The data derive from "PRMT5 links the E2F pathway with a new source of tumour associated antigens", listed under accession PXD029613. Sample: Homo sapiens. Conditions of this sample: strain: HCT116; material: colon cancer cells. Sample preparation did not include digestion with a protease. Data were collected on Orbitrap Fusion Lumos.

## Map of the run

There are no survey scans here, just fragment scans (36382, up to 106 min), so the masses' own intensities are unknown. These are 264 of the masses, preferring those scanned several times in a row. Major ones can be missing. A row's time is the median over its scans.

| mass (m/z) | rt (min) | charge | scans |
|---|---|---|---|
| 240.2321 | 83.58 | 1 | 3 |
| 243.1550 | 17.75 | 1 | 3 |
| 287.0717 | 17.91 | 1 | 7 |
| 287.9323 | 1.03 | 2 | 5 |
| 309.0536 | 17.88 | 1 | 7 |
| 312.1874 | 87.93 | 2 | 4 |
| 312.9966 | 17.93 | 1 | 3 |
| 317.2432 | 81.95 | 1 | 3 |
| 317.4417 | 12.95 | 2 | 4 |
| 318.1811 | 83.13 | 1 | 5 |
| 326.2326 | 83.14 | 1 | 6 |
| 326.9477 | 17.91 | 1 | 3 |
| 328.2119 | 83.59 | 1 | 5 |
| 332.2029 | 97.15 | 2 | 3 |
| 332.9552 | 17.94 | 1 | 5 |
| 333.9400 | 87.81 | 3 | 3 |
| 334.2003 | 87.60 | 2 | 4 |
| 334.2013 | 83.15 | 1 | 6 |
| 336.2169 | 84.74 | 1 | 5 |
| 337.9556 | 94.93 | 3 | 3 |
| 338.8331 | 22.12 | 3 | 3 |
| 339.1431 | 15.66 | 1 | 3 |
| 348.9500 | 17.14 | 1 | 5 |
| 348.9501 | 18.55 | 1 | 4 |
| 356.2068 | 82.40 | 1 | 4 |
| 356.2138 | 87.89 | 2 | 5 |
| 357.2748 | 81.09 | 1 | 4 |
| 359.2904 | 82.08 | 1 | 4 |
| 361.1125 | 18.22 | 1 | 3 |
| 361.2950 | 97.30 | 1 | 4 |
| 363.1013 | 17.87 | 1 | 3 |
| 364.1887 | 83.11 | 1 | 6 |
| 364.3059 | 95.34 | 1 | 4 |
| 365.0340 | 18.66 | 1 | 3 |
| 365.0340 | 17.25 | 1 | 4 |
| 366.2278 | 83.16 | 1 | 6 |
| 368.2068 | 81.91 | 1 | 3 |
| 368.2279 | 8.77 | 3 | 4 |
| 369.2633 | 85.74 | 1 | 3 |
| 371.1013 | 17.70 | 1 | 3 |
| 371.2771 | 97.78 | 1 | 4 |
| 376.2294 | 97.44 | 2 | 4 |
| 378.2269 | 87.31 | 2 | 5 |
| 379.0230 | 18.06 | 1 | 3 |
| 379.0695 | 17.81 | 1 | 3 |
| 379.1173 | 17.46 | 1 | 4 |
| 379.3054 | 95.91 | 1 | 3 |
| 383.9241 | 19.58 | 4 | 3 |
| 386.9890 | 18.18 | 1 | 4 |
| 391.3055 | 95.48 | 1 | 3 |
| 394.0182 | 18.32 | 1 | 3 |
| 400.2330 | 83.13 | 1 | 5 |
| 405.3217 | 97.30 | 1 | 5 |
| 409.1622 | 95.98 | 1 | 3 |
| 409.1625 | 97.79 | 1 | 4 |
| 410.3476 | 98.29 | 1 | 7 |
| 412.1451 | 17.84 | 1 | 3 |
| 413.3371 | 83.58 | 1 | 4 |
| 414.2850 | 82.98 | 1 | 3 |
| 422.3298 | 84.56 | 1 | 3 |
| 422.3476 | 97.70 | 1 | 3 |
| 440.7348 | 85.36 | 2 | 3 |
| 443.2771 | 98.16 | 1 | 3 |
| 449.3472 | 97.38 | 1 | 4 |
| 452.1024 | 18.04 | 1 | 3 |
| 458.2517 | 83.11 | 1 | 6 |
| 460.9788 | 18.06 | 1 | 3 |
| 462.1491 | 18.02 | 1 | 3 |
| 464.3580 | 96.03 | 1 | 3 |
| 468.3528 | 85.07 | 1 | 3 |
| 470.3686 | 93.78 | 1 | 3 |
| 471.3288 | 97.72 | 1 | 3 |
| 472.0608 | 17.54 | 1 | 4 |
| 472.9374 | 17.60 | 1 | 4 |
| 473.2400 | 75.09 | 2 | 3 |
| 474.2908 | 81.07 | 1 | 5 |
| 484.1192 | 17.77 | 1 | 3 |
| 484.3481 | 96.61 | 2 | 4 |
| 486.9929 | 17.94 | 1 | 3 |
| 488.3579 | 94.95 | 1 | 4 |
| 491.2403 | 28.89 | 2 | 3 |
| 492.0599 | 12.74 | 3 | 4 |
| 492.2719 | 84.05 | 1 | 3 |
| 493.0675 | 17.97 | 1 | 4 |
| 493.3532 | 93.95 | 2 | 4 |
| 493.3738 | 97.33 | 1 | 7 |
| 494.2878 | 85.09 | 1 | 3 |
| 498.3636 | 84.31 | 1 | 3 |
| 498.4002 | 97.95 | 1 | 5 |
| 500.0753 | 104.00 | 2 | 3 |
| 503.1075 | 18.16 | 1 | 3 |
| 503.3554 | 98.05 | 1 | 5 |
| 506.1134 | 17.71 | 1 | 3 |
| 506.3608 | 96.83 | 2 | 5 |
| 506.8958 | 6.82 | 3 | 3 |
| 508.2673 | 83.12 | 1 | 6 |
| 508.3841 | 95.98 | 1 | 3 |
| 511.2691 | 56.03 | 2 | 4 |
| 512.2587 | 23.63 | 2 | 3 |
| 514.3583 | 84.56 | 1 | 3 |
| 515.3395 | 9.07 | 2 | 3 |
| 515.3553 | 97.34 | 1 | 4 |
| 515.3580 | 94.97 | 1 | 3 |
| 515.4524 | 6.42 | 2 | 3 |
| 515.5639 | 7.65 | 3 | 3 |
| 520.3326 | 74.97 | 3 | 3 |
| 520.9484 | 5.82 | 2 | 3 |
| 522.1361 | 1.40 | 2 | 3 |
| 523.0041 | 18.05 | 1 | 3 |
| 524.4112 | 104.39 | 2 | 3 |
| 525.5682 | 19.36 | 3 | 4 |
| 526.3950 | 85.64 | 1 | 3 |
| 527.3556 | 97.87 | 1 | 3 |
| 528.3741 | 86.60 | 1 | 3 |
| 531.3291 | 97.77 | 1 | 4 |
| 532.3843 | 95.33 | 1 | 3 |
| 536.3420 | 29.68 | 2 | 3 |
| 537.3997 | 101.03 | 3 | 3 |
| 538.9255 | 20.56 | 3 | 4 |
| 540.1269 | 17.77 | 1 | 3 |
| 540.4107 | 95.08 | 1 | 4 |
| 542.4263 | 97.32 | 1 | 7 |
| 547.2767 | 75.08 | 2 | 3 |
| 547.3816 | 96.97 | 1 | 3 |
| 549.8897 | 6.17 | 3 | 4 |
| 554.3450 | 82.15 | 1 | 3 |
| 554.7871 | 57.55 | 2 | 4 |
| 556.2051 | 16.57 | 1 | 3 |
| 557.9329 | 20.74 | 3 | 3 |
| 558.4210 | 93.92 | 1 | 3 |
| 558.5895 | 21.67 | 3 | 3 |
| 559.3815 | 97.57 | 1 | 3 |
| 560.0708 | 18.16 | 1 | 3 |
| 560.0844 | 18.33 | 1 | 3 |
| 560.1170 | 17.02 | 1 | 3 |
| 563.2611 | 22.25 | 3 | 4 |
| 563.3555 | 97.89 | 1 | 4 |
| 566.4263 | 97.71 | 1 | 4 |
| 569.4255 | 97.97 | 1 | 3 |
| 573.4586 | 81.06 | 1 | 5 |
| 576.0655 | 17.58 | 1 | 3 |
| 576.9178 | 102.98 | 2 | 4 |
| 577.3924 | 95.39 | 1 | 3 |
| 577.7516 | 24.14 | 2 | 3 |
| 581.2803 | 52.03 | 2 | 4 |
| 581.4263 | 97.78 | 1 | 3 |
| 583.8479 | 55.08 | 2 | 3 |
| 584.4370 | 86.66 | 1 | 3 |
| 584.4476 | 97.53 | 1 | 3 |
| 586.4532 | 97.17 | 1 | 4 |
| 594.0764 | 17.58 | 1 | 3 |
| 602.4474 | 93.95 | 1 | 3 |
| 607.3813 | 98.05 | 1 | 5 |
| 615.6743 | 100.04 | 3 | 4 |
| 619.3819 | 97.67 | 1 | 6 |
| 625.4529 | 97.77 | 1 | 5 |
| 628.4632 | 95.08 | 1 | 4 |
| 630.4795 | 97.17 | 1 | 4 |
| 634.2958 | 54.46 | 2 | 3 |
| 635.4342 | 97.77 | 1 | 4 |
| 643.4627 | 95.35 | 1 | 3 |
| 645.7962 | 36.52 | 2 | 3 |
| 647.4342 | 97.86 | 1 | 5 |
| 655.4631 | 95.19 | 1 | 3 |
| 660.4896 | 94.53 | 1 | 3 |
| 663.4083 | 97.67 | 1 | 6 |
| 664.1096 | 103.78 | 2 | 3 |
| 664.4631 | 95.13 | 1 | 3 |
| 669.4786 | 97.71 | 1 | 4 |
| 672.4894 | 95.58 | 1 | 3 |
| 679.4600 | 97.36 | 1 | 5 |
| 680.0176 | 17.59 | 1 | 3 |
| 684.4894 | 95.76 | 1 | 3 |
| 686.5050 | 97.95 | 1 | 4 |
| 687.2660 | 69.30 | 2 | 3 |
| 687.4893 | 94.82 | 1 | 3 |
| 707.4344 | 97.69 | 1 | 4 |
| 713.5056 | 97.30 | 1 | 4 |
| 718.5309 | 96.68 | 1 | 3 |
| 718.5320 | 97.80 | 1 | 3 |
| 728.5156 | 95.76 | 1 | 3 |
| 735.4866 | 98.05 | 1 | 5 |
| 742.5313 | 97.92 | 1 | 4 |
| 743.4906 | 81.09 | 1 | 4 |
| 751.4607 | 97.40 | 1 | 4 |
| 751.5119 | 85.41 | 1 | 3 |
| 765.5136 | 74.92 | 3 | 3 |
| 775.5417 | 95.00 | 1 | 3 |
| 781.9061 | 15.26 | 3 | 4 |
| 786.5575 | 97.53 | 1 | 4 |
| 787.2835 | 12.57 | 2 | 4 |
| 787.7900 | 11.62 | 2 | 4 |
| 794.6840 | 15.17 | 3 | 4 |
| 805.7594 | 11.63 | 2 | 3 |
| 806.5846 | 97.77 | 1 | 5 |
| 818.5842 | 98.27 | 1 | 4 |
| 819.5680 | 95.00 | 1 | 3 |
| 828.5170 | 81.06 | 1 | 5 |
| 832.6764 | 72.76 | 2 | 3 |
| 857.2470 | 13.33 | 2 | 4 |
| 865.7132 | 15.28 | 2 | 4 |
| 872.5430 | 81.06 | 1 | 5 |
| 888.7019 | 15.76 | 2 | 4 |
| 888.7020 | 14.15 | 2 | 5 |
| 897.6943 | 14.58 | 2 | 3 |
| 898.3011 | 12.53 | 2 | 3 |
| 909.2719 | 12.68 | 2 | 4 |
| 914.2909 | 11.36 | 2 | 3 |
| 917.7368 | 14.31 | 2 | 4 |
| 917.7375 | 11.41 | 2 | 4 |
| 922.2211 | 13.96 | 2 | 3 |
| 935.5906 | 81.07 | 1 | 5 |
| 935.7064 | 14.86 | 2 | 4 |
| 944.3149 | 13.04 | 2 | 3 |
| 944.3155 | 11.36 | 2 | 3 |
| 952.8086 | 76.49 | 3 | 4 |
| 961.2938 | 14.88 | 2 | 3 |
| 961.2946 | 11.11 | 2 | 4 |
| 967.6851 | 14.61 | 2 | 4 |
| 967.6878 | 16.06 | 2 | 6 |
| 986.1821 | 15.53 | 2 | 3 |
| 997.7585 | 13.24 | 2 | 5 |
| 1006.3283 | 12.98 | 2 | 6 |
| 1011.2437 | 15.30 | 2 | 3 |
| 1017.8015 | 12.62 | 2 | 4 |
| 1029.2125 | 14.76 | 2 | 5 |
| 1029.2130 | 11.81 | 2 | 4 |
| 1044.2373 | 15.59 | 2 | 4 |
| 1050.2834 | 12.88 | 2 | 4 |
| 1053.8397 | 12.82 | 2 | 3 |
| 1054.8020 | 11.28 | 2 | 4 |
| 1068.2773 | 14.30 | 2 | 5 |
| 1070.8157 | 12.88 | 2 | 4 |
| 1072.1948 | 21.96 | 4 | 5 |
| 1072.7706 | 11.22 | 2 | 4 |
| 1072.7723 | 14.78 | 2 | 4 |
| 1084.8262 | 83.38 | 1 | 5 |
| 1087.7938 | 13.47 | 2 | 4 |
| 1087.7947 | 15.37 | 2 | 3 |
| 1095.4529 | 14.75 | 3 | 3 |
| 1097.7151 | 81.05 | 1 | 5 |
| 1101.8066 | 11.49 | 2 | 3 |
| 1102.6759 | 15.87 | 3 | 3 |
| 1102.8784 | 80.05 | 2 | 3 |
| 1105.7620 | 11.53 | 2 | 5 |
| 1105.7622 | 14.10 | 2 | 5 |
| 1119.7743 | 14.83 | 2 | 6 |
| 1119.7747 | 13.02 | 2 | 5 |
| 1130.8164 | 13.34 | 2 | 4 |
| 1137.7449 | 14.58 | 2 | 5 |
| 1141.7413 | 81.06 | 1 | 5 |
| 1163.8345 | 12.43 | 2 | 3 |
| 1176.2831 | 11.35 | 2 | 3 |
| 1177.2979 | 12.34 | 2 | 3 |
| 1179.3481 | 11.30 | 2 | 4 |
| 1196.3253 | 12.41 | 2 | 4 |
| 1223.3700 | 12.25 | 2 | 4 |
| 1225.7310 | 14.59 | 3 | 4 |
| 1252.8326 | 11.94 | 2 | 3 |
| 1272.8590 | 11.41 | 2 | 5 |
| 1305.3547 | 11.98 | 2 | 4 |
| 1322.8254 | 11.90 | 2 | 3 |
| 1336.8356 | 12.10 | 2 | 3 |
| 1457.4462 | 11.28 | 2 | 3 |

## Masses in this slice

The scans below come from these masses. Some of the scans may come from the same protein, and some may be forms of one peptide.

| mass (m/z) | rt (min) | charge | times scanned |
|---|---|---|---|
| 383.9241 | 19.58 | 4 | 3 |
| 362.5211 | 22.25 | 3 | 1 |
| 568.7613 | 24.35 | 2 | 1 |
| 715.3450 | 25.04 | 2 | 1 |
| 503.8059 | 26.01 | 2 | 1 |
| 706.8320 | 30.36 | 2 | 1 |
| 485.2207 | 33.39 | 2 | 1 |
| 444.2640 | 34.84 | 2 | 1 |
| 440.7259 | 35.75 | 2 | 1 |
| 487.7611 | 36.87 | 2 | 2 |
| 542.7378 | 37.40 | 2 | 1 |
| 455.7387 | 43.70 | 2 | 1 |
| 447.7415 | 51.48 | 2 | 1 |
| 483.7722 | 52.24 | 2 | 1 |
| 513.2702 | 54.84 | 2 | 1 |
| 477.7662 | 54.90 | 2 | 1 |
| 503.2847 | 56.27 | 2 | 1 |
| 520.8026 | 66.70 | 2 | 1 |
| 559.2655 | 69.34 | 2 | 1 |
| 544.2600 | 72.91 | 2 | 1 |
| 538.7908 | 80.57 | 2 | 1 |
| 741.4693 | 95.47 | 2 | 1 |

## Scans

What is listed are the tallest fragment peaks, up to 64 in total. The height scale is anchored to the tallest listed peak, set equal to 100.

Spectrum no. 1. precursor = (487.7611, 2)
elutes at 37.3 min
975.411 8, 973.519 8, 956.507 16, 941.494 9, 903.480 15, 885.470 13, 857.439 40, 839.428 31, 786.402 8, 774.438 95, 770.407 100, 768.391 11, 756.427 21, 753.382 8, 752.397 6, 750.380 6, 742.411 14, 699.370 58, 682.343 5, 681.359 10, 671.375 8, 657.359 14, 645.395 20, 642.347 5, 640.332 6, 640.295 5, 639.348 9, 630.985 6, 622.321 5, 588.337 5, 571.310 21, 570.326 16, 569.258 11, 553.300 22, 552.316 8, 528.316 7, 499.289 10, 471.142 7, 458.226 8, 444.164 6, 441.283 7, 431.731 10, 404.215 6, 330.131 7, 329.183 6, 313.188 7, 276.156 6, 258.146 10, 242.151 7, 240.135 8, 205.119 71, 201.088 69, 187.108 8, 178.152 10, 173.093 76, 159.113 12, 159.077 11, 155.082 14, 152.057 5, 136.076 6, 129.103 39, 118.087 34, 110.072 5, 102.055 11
Candidate sequences: {"AEEKLQASV": "confident, 99%"}
Source protein: Fatty acid synthase (FASN, P49327)
Ions assigned: 770.407: b7, 774.438: y7, 173.093: a2, 205.119: y2, 201.088: b2, 699.370: b6, 857.439: b8, 118.087: y1, 839.428: b8-18, 553.300: b5-18, 756.427: y7-18, 571.310: b5, 645.395: y6, 903.480: y8, 742.411: a7, 885.470: y8-18, 159.077: int(AS), 102.055: Imm-E, 258.146: y3-18, 499.289: y5-18, 681.359: b6-18, 458.226: b4, 187.108: y2-18, 753.382: b7-17, 671.375: a6, 330.131: b3, 242.151: int(LQ), 313.188: int(LQA), 441.283: int(KLQA), 752.397: b7-18, 276.156: y3, 404.215: y4, 682.343: b6-17

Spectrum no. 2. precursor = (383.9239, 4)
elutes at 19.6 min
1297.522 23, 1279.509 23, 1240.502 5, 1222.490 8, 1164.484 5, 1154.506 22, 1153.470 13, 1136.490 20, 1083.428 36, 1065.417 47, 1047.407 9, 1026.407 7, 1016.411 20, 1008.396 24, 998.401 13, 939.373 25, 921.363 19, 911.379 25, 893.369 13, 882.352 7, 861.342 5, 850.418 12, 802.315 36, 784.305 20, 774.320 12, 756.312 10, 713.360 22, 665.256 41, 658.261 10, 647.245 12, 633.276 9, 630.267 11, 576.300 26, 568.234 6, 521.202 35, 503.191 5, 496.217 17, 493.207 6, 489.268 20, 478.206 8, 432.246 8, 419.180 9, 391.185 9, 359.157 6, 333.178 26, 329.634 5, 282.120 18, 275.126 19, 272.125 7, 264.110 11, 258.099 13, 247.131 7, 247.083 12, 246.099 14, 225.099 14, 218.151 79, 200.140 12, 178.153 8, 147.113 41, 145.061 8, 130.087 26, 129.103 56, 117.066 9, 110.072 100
Candidate sequences: unassigned

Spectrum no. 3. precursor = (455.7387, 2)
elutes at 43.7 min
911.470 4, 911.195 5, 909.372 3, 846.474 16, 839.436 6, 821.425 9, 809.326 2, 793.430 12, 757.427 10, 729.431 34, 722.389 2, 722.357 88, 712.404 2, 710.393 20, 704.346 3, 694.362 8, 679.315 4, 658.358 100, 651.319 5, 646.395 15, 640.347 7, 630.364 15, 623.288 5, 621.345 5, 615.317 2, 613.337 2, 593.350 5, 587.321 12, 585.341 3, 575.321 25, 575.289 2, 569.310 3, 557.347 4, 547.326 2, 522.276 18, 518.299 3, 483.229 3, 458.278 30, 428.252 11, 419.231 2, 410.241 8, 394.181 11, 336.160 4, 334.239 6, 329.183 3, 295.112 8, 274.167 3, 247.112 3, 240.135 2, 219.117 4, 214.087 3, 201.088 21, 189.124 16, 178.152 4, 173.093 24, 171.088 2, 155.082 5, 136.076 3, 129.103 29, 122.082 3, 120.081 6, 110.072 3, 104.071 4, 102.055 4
Candidate sequences: {"AEKVFM(ox)VA": "confident, 99%"}
Source protein: Mitochondrial potassium channel (CCDC51, Q96ER9)
Ions assigned: 658.358: b6-64, 722.357: b6, 575.321: b5, 173.093: a2, 201.088: b2, 710.393: y6, 522.276: int(KVFM(ox)), 189.124: y2, 646.395: y6-64, 793.430: a7, 394.181: int(VFM(ox)), 428.252: b4, 757.427: b7-64, 821.425: b7, 694.362: a6, 410.241: b4-18, 839.436: y7, 120.081: Imm-F, 336.160: y3, 102.055: Imm-E, 483.229: y4, 518.299: y5-64, 704.346: b6-18, 329.183: b3, 547.326: a5, 419.231: y4-64

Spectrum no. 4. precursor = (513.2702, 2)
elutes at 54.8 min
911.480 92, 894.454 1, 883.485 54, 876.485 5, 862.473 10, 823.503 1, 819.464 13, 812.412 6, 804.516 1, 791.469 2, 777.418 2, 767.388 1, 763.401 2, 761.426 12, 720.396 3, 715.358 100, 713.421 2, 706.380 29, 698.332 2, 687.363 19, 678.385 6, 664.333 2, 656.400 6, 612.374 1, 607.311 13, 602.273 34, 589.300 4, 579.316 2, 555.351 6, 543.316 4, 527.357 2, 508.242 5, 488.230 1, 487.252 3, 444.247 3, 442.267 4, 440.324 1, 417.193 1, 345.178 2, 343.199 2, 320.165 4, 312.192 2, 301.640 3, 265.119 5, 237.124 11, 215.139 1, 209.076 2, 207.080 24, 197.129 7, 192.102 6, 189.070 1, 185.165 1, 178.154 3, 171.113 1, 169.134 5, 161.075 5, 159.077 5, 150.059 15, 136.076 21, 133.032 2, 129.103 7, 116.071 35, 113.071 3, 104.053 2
Candidate sequences: {"YTDKVVIGM": "confident, 99%"}
Source protein: Alpha-enolase (ENO1, P06733)
Ions assigned: 706.380: b6, 207.080: y2, 136.076: Imm-Y, 150.059: y1, 607.311: b5, 819.464: b7, 761.426: y7, 237.124: a2, 862.473: y8, 678.385: a6, 508.242: b4, 876.485: b8, 265.119: b2, 442.267: int(DKVV), 589.300: b5-18, 320.165: y3, 444.247: int(TDKV), 791.469: a7, 104.053: Imm-M, 579.316: a5, 345.178: b6-17(2+), 343.199: int(DKV), 440.324: int(KVVI), 189.070: y2-18

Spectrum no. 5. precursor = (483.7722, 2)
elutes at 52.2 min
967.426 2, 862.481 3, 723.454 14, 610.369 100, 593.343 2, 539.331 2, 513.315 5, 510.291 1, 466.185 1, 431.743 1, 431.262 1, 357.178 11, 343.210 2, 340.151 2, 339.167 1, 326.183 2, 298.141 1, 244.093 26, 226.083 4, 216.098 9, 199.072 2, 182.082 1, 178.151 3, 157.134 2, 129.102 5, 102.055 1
Candidate sequences: {"NELPGLPRA": "confident, 99%"}
Source protein: DNA-directed RNA polymerase II subunit RPB1 (POLR2A, P24928)
Ions assigned: 610.369: y6, 244.093: b2, 723.454: y7, 357.178: b3, 216.098: a2, 513.315: y5, 226.083: b2-18, 340.151: b3-17, 343.210: y3, 593.343: y6-17, 326.183: y3-17, 339.167: b3-18, 102.055: Imm-E

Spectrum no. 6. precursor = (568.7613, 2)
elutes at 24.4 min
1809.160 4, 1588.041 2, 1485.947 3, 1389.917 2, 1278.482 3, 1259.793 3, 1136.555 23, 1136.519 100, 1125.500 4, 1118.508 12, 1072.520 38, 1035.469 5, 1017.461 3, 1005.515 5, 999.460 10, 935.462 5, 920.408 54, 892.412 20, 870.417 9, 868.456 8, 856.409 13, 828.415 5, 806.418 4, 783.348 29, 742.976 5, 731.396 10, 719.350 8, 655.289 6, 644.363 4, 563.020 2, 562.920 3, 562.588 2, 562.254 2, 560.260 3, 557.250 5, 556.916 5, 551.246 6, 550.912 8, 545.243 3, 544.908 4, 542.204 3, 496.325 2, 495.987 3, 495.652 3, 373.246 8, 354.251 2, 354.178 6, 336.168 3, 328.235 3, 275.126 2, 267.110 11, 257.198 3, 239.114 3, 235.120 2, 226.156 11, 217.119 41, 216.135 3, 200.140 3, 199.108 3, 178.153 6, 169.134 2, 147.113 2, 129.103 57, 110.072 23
Candidate sequences: {"HEM(ox)QIQHPT": "confident, 99%"}
Source protein: T-complex protein 1 subunit zeta (CCT6A, P40227)
Ions assigned: 1136.519: parent, 920.408: b7, 217.119: y2, 783.348: b6, 110.072: Imm-H, 892.412: a7, 856.409: b7-64, 267.110: b2, 999.460: y8, 870.417: y7, 719.350: b6-64, 655.289: b5, 354.178: y3, 935.462: y8-64, 806.418: y7-64, 542.204: b4, 199.108: y2-18, 239.114: a2, 336.168: y3-18, 1017.461: b8

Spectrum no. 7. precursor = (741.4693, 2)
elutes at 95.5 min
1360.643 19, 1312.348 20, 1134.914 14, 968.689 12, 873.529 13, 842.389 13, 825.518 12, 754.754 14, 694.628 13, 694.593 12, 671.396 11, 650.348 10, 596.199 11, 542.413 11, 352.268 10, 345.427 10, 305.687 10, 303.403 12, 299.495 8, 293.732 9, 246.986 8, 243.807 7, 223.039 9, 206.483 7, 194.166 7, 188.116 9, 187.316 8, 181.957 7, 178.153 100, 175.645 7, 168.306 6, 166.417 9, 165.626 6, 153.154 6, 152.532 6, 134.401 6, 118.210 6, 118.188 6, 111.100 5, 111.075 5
Candidate sequences: no peptide assigned

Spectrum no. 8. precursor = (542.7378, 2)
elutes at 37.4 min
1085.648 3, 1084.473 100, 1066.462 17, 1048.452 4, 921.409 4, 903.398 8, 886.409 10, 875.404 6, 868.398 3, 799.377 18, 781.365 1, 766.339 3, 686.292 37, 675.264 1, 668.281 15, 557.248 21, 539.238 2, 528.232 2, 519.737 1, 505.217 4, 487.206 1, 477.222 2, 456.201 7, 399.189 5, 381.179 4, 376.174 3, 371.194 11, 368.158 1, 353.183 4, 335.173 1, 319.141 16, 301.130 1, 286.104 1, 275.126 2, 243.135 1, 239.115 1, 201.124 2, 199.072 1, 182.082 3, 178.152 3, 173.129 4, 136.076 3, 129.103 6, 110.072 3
Candidate sequences: {"(pyro)-QSSLETHHY": "confident, 99%"}
Source protein: Transmembrane protein 106C (TMEM106C, Q9BVX2)
Ions assigned: 1084.473: parent, 686.292: y5, 557.248: y4, 799.377: y6, 319.141: y2, 668.281: y5-18, 371.194: a4, 886.409: y7, 903.398: b8, 456.201: y3, 875.404: a8, 399.189: b4, 173.129: int(SL-28), 381.179: b4-18, 505.217: int(ETHH), 376.174: int(THH), 136.076: Imm-Y, 766.339: b7, 868.398: y7-18, 182.082: y1, 110.072: Imm-H, 275.126: int(HH), 201.124: int(SL), 528.232: b5, 539.238: y4-18, 368.158: int(ETH), 243.135: int(LE), 239.115: int(TH), 286.104: b3, 199.072: b2, 781.365: y6-18, 301.130: y2-18

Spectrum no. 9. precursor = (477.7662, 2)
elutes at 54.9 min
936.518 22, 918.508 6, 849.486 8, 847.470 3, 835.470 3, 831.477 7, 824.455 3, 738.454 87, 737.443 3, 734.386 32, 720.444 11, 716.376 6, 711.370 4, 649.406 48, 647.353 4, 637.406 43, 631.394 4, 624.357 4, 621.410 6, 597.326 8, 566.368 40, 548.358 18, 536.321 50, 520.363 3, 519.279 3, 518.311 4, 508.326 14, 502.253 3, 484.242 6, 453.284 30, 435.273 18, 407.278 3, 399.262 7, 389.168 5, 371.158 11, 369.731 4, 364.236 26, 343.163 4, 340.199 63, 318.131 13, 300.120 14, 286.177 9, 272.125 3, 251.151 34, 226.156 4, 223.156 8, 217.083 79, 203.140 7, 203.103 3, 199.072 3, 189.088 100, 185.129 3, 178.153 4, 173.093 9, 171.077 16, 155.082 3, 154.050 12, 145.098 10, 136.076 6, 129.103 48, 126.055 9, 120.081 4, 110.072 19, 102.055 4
Candidate sequences: {"SETALIHIA": "confident, 99%"}
Source protein: Protein broad-minded (TBC1D32, Q96NH3)
Ions assigned: 189.088: a2, 738.454: y7, 217.083: b2, 340.199: y3, 637.406: y6, 566.368: y5, 251.151: int(IH), 734.386: b7-18, 453.284: y4, 364.236: int(LIH), 110.072: Imm-H, 435.273: y4-18, 300.120: b3-18, 318.131: b3, 371.158: b4-18, 720.444: y7-18, 145.098: int(TA-28), 286.177: int(TAL), 173.093: int(TA), 223.156: int(IH-28), 597.326: b6-18, 849.486: y8-18, 203.140: y2, 399.262: int(TALI), 484.242: b5-18, 389.168: b4, 102.055: Imm-E, 369.731: y7(2+), 155.082: int(TA-18), 502.253: b5, 847.470: b8-18, 185.129: y2-18, 199.072: b2-18

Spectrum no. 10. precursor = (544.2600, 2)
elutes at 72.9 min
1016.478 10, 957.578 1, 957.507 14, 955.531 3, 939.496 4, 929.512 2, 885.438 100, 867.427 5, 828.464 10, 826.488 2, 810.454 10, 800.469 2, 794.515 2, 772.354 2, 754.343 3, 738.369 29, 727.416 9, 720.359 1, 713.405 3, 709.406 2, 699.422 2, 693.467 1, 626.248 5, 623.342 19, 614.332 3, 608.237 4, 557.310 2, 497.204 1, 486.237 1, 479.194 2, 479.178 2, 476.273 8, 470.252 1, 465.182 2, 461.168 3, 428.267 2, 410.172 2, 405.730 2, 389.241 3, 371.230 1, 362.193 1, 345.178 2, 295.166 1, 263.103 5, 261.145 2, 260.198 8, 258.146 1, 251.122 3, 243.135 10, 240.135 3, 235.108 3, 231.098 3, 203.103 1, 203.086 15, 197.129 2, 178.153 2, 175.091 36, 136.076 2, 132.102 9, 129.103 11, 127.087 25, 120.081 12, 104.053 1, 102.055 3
Candidate sequences: {"AMFDFSEKL": "confident, 99%"}
Source protein: Nuclear receptor subfamily 1 group D member 1 (NR1D1, P20393)
Ions assigned: 885.438: y7, 175.091: a2, 738.369: y6, 623.342: y5, 203.086: b2, 120.081: Imm-F, 1016.478: y8, 132.102: y1, 260.198: y2, 476.273: y4, 263.103: int(FD), 867.427: y7-18, 240.135: int(EK-18), 102.055: Imm-E, 389.241: y3, 235.108: int(FS), 410.172: int(FDF), 479.178: int(DFSE), 345.178: int(SEK), 465.182: b4, 258.146: int(EK), 371.230: y3-18, 720.359: y6-18, 497.204: int(FDFS), 104.053: Imm-M

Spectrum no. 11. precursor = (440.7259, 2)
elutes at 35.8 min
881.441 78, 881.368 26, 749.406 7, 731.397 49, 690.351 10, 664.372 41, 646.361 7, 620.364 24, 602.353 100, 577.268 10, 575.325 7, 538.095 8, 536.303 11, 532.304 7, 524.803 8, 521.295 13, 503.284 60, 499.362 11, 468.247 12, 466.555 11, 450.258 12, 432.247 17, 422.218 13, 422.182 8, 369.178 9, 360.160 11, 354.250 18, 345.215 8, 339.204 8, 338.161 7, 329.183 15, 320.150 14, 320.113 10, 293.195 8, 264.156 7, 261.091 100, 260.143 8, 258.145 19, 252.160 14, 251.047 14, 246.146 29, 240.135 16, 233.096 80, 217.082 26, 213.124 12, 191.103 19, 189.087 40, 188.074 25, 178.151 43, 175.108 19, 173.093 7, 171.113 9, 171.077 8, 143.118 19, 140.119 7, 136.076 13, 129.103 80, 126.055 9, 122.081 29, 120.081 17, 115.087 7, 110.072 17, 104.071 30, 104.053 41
Candidate sequences: no peptide assigned

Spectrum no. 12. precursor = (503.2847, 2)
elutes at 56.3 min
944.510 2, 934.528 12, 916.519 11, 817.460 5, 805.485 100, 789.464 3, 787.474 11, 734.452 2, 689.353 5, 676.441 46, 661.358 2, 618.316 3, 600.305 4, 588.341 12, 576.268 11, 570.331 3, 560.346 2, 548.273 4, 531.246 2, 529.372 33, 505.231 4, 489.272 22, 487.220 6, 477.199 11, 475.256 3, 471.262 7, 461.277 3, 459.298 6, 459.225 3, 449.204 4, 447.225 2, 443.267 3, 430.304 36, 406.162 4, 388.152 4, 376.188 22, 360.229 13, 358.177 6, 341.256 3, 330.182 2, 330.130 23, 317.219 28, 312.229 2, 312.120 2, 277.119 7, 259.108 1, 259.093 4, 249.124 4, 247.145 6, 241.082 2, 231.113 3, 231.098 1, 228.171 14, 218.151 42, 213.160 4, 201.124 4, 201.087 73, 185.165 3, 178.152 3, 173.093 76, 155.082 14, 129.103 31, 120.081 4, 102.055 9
Candidate sequences: {"AEEFVIVKA": "confident, 99%"}
Source protein: Phosphoinositide 3-kinase regulatory subunit 4 (PIK3R4, Q99570)
Ions assigned: 805.485: y7, 173.093: a2, 201.087: b2, 676.441: y6, 218.151: y2, 430.304: y4, 529.372: y5, 317.219: y3, 330.130: b3, 376.188: int(EFV), 489.272: int(EFVI), 228.171: int(VK), 360.229: int(FVI), 934.528: y8, 787.474: y7-18, 916.519: b8, 477.199: b4, 576.268: b5, 102.055: Imm-E, 277.119: int(EF), 247.145: int(FV), 459.298: int(FVIV), 358.177: int(EFV-18), 689.353: b6, 249.124: int(EF-28), 120.081: Imm-F, 259.093: int(EE), 505.231: int(EEFV), 449.204: a4, 213.160: int(VI), 548.273: a5, 388.152: int(EEF-18), 406.162: int(EEF), 201.124: y2-17, 341.256: int(IVK), 185.165: int(VI-28), 241.082: int(EE-18), 312.229: int(VIV), 312.120: b3-18, 661.358: a6, 259.108: int(EF-18), 231.098: int(EE-28)

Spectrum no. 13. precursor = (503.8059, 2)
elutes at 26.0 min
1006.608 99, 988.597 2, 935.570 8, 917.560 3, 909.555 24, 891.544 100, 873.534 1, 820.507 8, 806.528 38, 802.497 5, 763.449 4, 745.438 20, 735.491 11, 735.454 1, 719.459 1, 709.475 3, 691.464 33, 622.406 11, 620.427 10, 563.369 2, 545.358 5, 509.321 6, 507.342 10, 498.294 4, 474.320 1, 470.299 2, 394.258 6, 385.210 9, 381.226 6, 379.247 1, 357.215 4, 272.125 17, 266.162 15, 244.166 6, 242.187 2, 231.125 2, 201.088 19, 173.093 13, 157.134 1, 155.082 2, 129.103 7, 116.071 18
Candidate sequences: {"AEALIKHKP": "confident, 99%"}
Source protein: T-complex protein 1 subunit zeta (CCT6A, P40227)
Ions assigned: 891.544: b8, 1006.608: parent, 806.528: y7, 745.438: b7-18, 201.088: b2, 116.071: y1, 272.125: b3, 266.162: int(KH), 173.093: a2, 735.491: y6, 622.406: y5, 507.342: int(IKHK), 385.210: b4, 935.570: y8, 509.321: y4, 394.258: int(KHK), 244.166: y2, 381.226: y3, 763.449: b7, 498.294: b5, 357.215: a4, 917.560: y8-18, 470.299: a5, 242.187: int(IK), 873.534: b8-18, 379.247: int(IKH), 735.454: a7

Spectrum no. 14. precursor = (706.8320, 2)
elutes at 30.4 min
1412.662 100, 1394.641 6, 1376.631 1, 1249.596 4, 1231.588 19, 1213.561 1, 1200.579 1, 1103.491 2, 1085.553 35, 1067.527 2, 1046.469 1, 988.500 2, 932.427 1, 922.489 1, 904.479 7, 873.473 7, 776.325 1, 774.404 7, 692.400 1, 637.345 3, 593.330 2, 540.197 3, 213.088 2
Candidate sequences: {"(pyro)-QTDPDVHRNGKY": "confident, 99%"}
Source protein: Coiled-coil domain-containing protein 110 (CCDC110, Q8TBZ0)
Ions assigned: 1412.662: parent, 1085.553: y9, 1231.588: b11, 774.404: y6, 873.473: y7, 637.345: y5, 540.197: b5, 213.088: b2, 1103.491: b10, 988.500: y8, 1046.469: b9, 776.325: b7, 932.427: b8, 1200.579: y10

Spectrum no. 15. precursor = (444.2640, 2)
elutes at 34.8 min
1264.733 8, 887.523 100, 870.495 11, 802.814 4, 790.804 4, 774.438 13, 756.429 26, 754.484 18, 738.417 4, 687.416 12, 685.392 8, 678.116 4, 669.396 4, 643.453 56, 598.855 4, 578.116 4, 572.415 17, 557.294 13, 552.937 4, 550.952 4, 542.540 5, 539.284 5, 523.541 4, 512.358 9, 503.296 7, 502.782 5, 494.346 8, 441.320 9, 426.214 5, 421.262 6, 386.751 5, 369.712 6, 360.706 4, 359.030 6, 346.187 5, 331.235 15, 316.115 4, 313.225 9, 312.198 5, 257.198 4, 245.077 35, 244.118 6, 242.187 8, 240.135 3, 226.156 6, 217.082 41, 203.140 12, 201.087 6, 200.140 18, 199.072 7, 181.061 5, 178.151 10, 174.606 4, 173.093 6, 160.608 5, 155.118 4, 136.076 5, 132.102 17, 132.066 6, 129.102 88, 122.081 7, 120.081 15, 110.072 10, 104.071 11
Candidate sequences: {"DEAKIKAL": "confident, 99%"}
Source protein: Heterogeneous nuclear ribonucleoprotein Q (SYNCRIP, O60506) (or a close relative)
Ions assigned: 887.523: parent, 643.453: y6, 217.082: a2, 245.077: b2, 756.429: b7, 754.484: y7-18, 572.415: y5, 132.102: y1, 331.235: y3, 557.294: b5, 203.140: y2, 441.320: int(AKIK), 313.225: y3-18, 685.392: b6, 369.712: b7-18(2+), 386.751: y7(2+), 539.284: b5-18, 316.115: b3, 738.417: b7-18

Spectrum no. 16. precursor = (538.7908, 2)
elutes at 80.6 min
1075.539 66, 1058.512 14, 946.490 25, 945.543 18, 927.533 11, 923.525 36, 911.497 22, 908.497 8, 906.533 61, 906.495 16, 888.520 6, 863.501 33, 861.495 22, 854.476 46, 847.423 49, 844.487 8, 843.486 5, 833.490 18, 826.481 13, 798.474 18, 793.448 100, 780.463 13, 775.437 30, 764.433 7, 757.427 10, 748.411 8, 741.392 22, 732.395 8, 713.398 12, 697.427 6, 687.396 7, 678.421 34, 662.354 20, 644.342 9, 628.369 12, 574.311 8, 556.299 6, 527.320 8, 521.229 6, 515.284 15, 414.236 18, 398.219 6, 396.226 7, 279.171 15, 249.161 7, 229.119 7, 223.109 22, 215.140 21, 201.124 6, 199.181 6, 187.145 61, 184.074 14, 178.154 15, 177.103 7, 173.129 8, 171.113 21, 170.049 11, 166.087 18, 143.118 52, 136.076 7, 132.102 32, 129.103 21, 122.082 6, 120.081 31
Candidate sequences: {"NEIRDLLGF": "probable, 90%"}
Source protein: Short transient receptor potential channel 1 (TRPC1, P48995)
Ions assigned: 854.476: b7, 120.081: Imm-F, 911.497: b8, 741.392: b6, 223.109: y2, 833.490: y7, 166.087: y1, 826.481: a7, 713.398: a6

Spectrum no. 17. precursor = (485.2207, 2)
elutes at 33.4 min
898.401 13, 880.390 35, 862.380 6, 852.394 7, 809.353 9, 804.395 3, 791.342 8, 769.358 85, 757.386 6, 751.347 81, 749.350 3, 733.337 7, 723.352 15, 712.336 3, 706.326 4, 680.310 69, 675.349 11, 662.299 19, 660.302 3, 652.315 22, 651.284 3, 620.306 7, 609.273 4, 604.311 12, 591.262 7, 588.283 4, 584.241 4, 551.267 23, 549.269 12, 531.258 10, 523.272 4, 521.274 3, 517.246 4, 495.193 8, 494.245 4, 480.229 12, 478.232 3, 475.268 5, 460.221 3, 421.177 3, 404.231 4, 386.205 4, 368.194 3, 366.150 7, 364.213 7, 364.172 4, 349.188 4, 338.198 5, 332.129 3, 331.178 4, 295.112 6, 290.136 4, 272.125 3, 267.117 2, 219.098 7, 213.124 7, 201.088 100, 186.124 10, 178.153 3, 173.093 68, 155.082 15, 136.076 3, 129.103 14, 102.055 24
Candidate sequences: {"AEGKYMAEA": "confident, 99%"}
Source protein: Mitochondrial import receptor subunit TOM70 (TOMM70, O94826)
Ions assigned: 201.088: b2, 769.358: y7, 751.347: b7, 680.310: b6, 173.093: a2, 880.390: b8, 102.055: Imm-E, 652.315: a6, 662.299: b6-18, 723.352: a7, 898.401: y8, 480.229: int(GKYM), 549.269: b5, 186.124: int(GK), 531.258: b5-18, 495.193: int(YMAE), 733.337: b7-18, 852.394: a8, 219.098: y2, 366.150: int(YMA), 862.380: b8-18, 295.112: int(YM), 386.205: b4, 349.188: int(GKY), 494.245: int(KYMA), 290.136: y3, 584.241: y5, 272.125: y3-18, 478.232: int(EGKY), 368.194: b4-18, 712.336: y6, 136.076: Imm-Y, 332.129: int(MAE), 521.274: a5, 421.177: y4, 267.117: int(YM-28)

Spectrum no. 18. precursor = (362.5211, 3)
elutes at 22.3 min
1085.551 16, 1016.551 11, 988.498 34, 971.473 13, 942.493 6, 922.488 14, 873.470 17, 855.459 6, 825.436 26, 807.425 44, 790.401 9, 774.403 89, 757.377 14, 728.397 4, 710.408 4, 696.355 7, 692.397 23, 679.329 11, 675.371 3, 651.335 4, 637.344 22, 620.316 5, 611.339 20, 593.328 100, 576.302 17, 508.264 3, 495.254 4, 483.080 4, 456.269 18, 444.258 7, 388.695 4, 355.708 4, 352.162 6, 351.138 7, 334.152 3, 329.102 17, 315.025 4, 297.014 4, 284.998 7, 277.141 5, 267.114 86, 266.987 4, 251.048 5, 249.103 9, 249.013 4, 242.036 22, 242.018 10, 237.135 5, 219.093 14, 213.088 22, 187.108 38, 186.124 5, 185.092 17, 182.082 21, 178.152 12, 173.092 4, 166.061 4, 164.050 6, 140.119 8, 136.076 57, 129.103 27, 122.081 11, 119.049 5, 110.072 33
Relative to scan 14, the neutral mass is about 327.11 Da lighter. Shared peaks include that scan's y5, y6, y7 and y8. Shifted by that mass: that scan's b5 to 213.088 (b2 here).
Candidate sequences: {"PDVHRNGKY": "confident, 99%"}
Source protein: Coiled-coil domain-containing protein 110 (CCDC110, Q8TBZ0)
Ions assigned: 774.403: y6, 136.076: Imm-Y, 988.498: y8, 110.072: Imm-H, 637.344: y5, 213.088: b2, 182.082: y1, 456.269: int(RNGK), 873.470: y7, 185.092: a2, 1085.551: parent, 757.377: y6-17, 971.473: y8-17, 352.162: int(DVH), 620.316: y5-17, 388.695: b7(2+), 508.264: int(DVHR)

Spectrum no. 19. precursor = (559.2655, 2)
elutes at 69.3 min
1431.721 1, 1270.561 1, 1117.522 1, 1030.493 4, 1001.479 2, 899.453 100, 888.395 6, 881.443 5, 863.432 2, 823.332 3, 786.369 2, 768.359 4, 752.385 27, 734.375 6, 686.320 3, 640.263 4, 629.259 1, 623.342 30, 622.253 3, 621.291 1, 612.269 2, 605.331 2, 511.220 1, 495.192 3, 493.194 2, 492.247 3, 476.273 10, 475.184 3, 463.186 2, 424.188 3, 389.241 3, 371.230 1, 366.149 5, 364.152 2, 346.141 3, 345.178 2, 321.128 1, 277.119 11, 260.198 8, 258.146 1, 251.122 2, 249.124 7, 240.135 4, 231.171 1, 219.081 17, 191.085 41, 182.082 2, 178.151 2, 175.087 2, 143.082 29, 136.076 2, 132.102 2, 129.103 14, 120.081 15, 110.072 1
Candidate sequences: {"SMFEFSEKL": "confident, 99%"}
Source protein: Nuclear receptor subfamily 1 group D member 2 (NR1D2, Q14995)
Ions assigned: 899.453: y7, 191.085: a2, 623.342: y5, 752.385: y6, 219.081: b2, 120.081: Imm-F, 277.119: int(FE), 476.273: y4, 260.198: y2, 249.124: int(FE-28), 734.375: y6-18, 881.443: y7-18, 366.149: b3, 240.135: int(EK-18), 1030.493: y8, 424.188: int(FEF), 389.241: y3, 346.141: int(EFS-18), 492.247: int(FSEK), 495.192: b4, 364.152: int(EFS), 345.178: int(SEK), 605.331: y5-18, 132.102: y1, 493.194: int(EFSE), 511.220: int(FEFS), 258.146: int(EK), 1117.522: parent, 371.230: y3-18

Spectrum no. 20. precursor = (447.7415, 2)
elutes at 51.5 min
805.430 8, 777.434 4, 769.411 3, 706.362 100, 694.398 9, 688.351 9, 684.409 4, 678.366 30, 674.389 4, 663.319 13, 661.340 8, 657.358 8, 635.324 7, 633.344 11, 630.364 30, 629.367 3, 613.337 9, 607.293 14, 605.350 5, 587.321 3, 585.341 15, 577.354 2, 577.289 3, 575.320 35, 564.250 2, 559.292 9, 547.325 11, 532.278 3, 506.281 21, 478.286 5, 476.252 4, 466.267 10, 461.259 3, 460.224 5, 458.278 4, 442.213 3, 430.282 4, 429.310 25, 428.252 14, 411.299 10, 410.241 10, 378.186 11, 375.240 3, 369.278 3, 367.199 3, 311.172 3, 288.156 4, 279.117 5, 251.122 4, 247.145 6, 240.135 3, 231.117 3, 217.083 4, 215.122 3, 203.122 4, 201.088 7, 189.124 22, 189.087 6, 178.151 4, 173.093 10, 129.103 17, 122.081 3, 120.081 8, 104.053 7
Against scan 3, this peptide measures about 15.99 Da lighter. Recurring here: that scan's b2, b4, b5 and y2. Shifted by that mass: scan 3's b6 to 706.362, b7 to 805.430, y6 to 694.398.
Candidate sequences: {"AEKVFMVA": "probable, 95%"}
Source protein: Mitochondrial potassium channel (CCDC51, Q96ER9)
Ions assigned: 706.362: b6, 575.320: b5, 678.366: a6, 189.124: y2, 506.281: int(KVFM), 428.252: b4, 547.325: a5, 378.186: int(VFM), 173.093: a2, 410.241: b4-18, 688.351: b6-18, 694.398: y6, 120.081: Imm-F, 805.430: b7, 201.088: b2, 104.053: Imm-M, 777.434: a7, 375.240: int(KVF), 311.172: b3-18

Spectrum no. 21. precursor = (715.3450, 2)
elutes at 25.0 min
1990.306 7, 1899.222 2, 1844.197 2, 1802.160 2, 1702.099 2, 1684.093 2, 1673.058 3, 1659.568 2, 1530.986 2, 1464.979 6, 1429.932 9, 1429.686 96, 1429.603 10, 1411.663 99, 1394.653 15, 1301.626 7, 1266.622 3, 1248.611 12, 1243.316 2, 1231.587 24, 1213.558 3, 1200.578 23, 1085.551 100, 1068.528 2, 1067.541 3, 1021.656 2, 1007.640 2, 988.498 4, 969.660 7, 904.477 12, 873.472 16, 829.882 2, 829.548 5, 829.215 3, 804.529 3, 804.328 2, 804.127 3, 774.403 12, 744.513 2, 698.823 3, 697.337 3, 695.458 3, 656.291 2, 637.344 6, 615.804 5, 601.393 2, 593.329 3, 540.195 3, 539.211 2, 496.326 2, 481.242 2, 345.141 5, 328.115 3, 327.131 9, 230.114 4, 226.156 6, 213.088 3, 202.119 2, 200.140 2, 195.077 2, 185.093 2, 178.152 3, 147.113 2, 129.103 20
Compared with scan 14, this peptide measures about 17.03 Da heavier. The peaks in common include scan 14's y5, y6, y7, y8, y9 and y10. Moved by the same mass: scan 14's b2 to 230.114, b11 to 1248.611.
Candidate sequences: {"QTDPDVHRNGKY": "confident, 99%"}
Source protein: Coiled-coil domain-containing protein 110 (CCDC110, Q8TBZ0)
Ions assigned: 1085.551: y9, 1429.686: parent, 1231.587: b11-17, 1200.578: y10, 873.472: y7, 1248.611: b11, 774.403: y6, 327.131: b3-18, 1301.626: y11, 637.344: y5, 345.141: b3, 615.804: b11-18(2+), 988.498: y8, 230.114: b2, 213.088: b2-17, 1067.541: y9-18, 540.195: b5-17, 328.115: b3-17, 539.211: b5-18, 1068.528: y9-17, 481.242: y4, 202.119: a2, 656.291: b6

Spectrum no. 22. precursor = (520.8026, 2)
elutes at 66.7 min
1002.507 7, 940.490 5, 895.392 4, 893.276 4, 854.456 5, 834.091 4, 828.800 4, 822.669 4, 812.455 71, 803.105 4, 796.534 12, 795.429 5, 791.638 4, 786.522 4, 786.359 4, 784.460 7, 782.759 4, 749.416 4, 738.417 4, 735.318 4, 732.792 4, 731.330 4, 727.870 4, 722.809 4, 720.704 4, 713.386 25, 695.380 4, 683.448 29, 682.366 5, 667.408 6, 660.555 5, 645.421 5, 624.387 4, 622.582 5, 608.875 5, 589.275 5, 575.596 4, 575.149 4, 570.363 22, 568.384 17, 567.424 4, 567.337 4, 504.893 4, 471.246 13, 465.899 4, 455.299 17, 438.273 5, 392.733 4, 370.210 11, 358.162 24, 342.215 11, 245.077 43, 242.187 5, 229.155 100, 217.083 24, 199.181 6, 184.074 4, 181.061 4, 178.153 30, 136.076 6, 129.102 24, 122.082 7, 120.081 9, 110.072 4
Candidate sequences: {"DEIIKNVPL": "confident, 99%"}
Source protein: Cytoplasmic FMR1-interacting protein 1 (CYFIP1, Q7L576) (or a close relative)
Ions assigned: 229.155: y2, 812.455: b7, 245.077: b2, 683.448: y6, 713.386: b6, 217.083: a2, 358.162: b3, 570.363: y5, 455.299: int(IKNV), 471.246: b4, 796.534: y7, 342.215: int(KNV), 784.460: a7, 795.429: b7-17, 242.187: int(IK), 695.380: b6-18

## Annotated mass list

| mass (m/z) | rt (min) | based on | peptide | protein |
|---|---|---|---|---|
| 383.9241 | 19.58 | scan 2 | not assigned | - |
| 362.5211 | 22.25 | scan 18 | PDVHRNGKY | CCDC110 |
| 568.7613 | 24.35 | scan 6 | HEM(ox)QIQHPT | CCT6A |
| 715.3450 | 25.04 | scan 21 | QTDPDVHRNGKY | CCDC110 |
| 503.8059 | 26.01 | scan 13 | AEALIKHKP | CCT6A |
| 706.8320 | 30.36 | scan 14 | (pyro)-QTDPDVHRNGKY | CCDC110 |
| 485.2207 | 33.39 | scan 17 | AEGKYMAEA | TOMM70 |
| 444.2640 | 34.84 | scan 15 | DEAKIKAL | SYNCRIP (or a close relative) |
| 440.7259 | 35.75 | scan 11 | not assigned | - |
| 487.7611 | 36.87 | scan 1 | AEEKLQASV | FASN |
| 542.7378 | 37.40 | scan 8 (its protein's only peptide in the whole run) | (pyro)-QSSLETHHY | TMEM106C (rests on one peptide) |
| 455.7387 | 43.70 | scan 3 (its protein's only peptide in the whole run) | AEKVFM(ox)VA | CCDC51 (rests on one peptide) |
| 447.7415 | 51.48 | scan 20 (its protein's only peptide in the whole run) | AEKVFMVA | CCDC51 (rests on one peptide) |
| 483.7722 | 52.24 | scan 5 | NELPGLPRA | POLR2A |
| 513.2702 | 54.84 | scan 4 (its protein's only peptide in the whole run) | YTDKVVIGM | ENO1 (rests on one peptide) |
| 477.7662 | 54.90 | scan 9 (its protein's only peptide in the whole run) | SETALIHIA | TBC1D32 (rests on one peptide) |
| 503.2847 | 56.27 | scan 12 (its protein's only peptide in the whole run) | AEEFVIVKA | PIK3R4 (rests on one peptide) |
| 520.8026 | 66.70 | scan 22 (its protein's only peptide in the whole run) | DEIIKNVPL | CYFIP1 (or a close relative) (rests on one peptide) |
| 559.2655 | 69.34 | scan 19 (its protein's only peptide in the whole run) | SMFEFSEKL | NR1D2 (rests on one peptide) |
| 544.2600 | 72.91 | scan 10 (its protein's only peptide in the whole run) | AMFDFSEKL | NR1D1 (rests on one peptide) |
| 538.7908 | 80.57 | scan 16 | NEIRDLLGF | TRPC1 |
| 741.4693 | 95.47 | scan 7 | not assigned | - |

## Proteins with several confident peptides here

- Scans 6 and 13: 2 peptides of T-complex protein 1 subunit zeta (CCT6A, P40227). These scans cover residues 65-73 and 419-427 of its 531 residues.
- Scans 14, 18 and 21: 2 peptides of Coiled-coil domain-containing protein 110 (CCDC110, Q8TBZ0). These scans cover residues 270-281 of its 833 residues.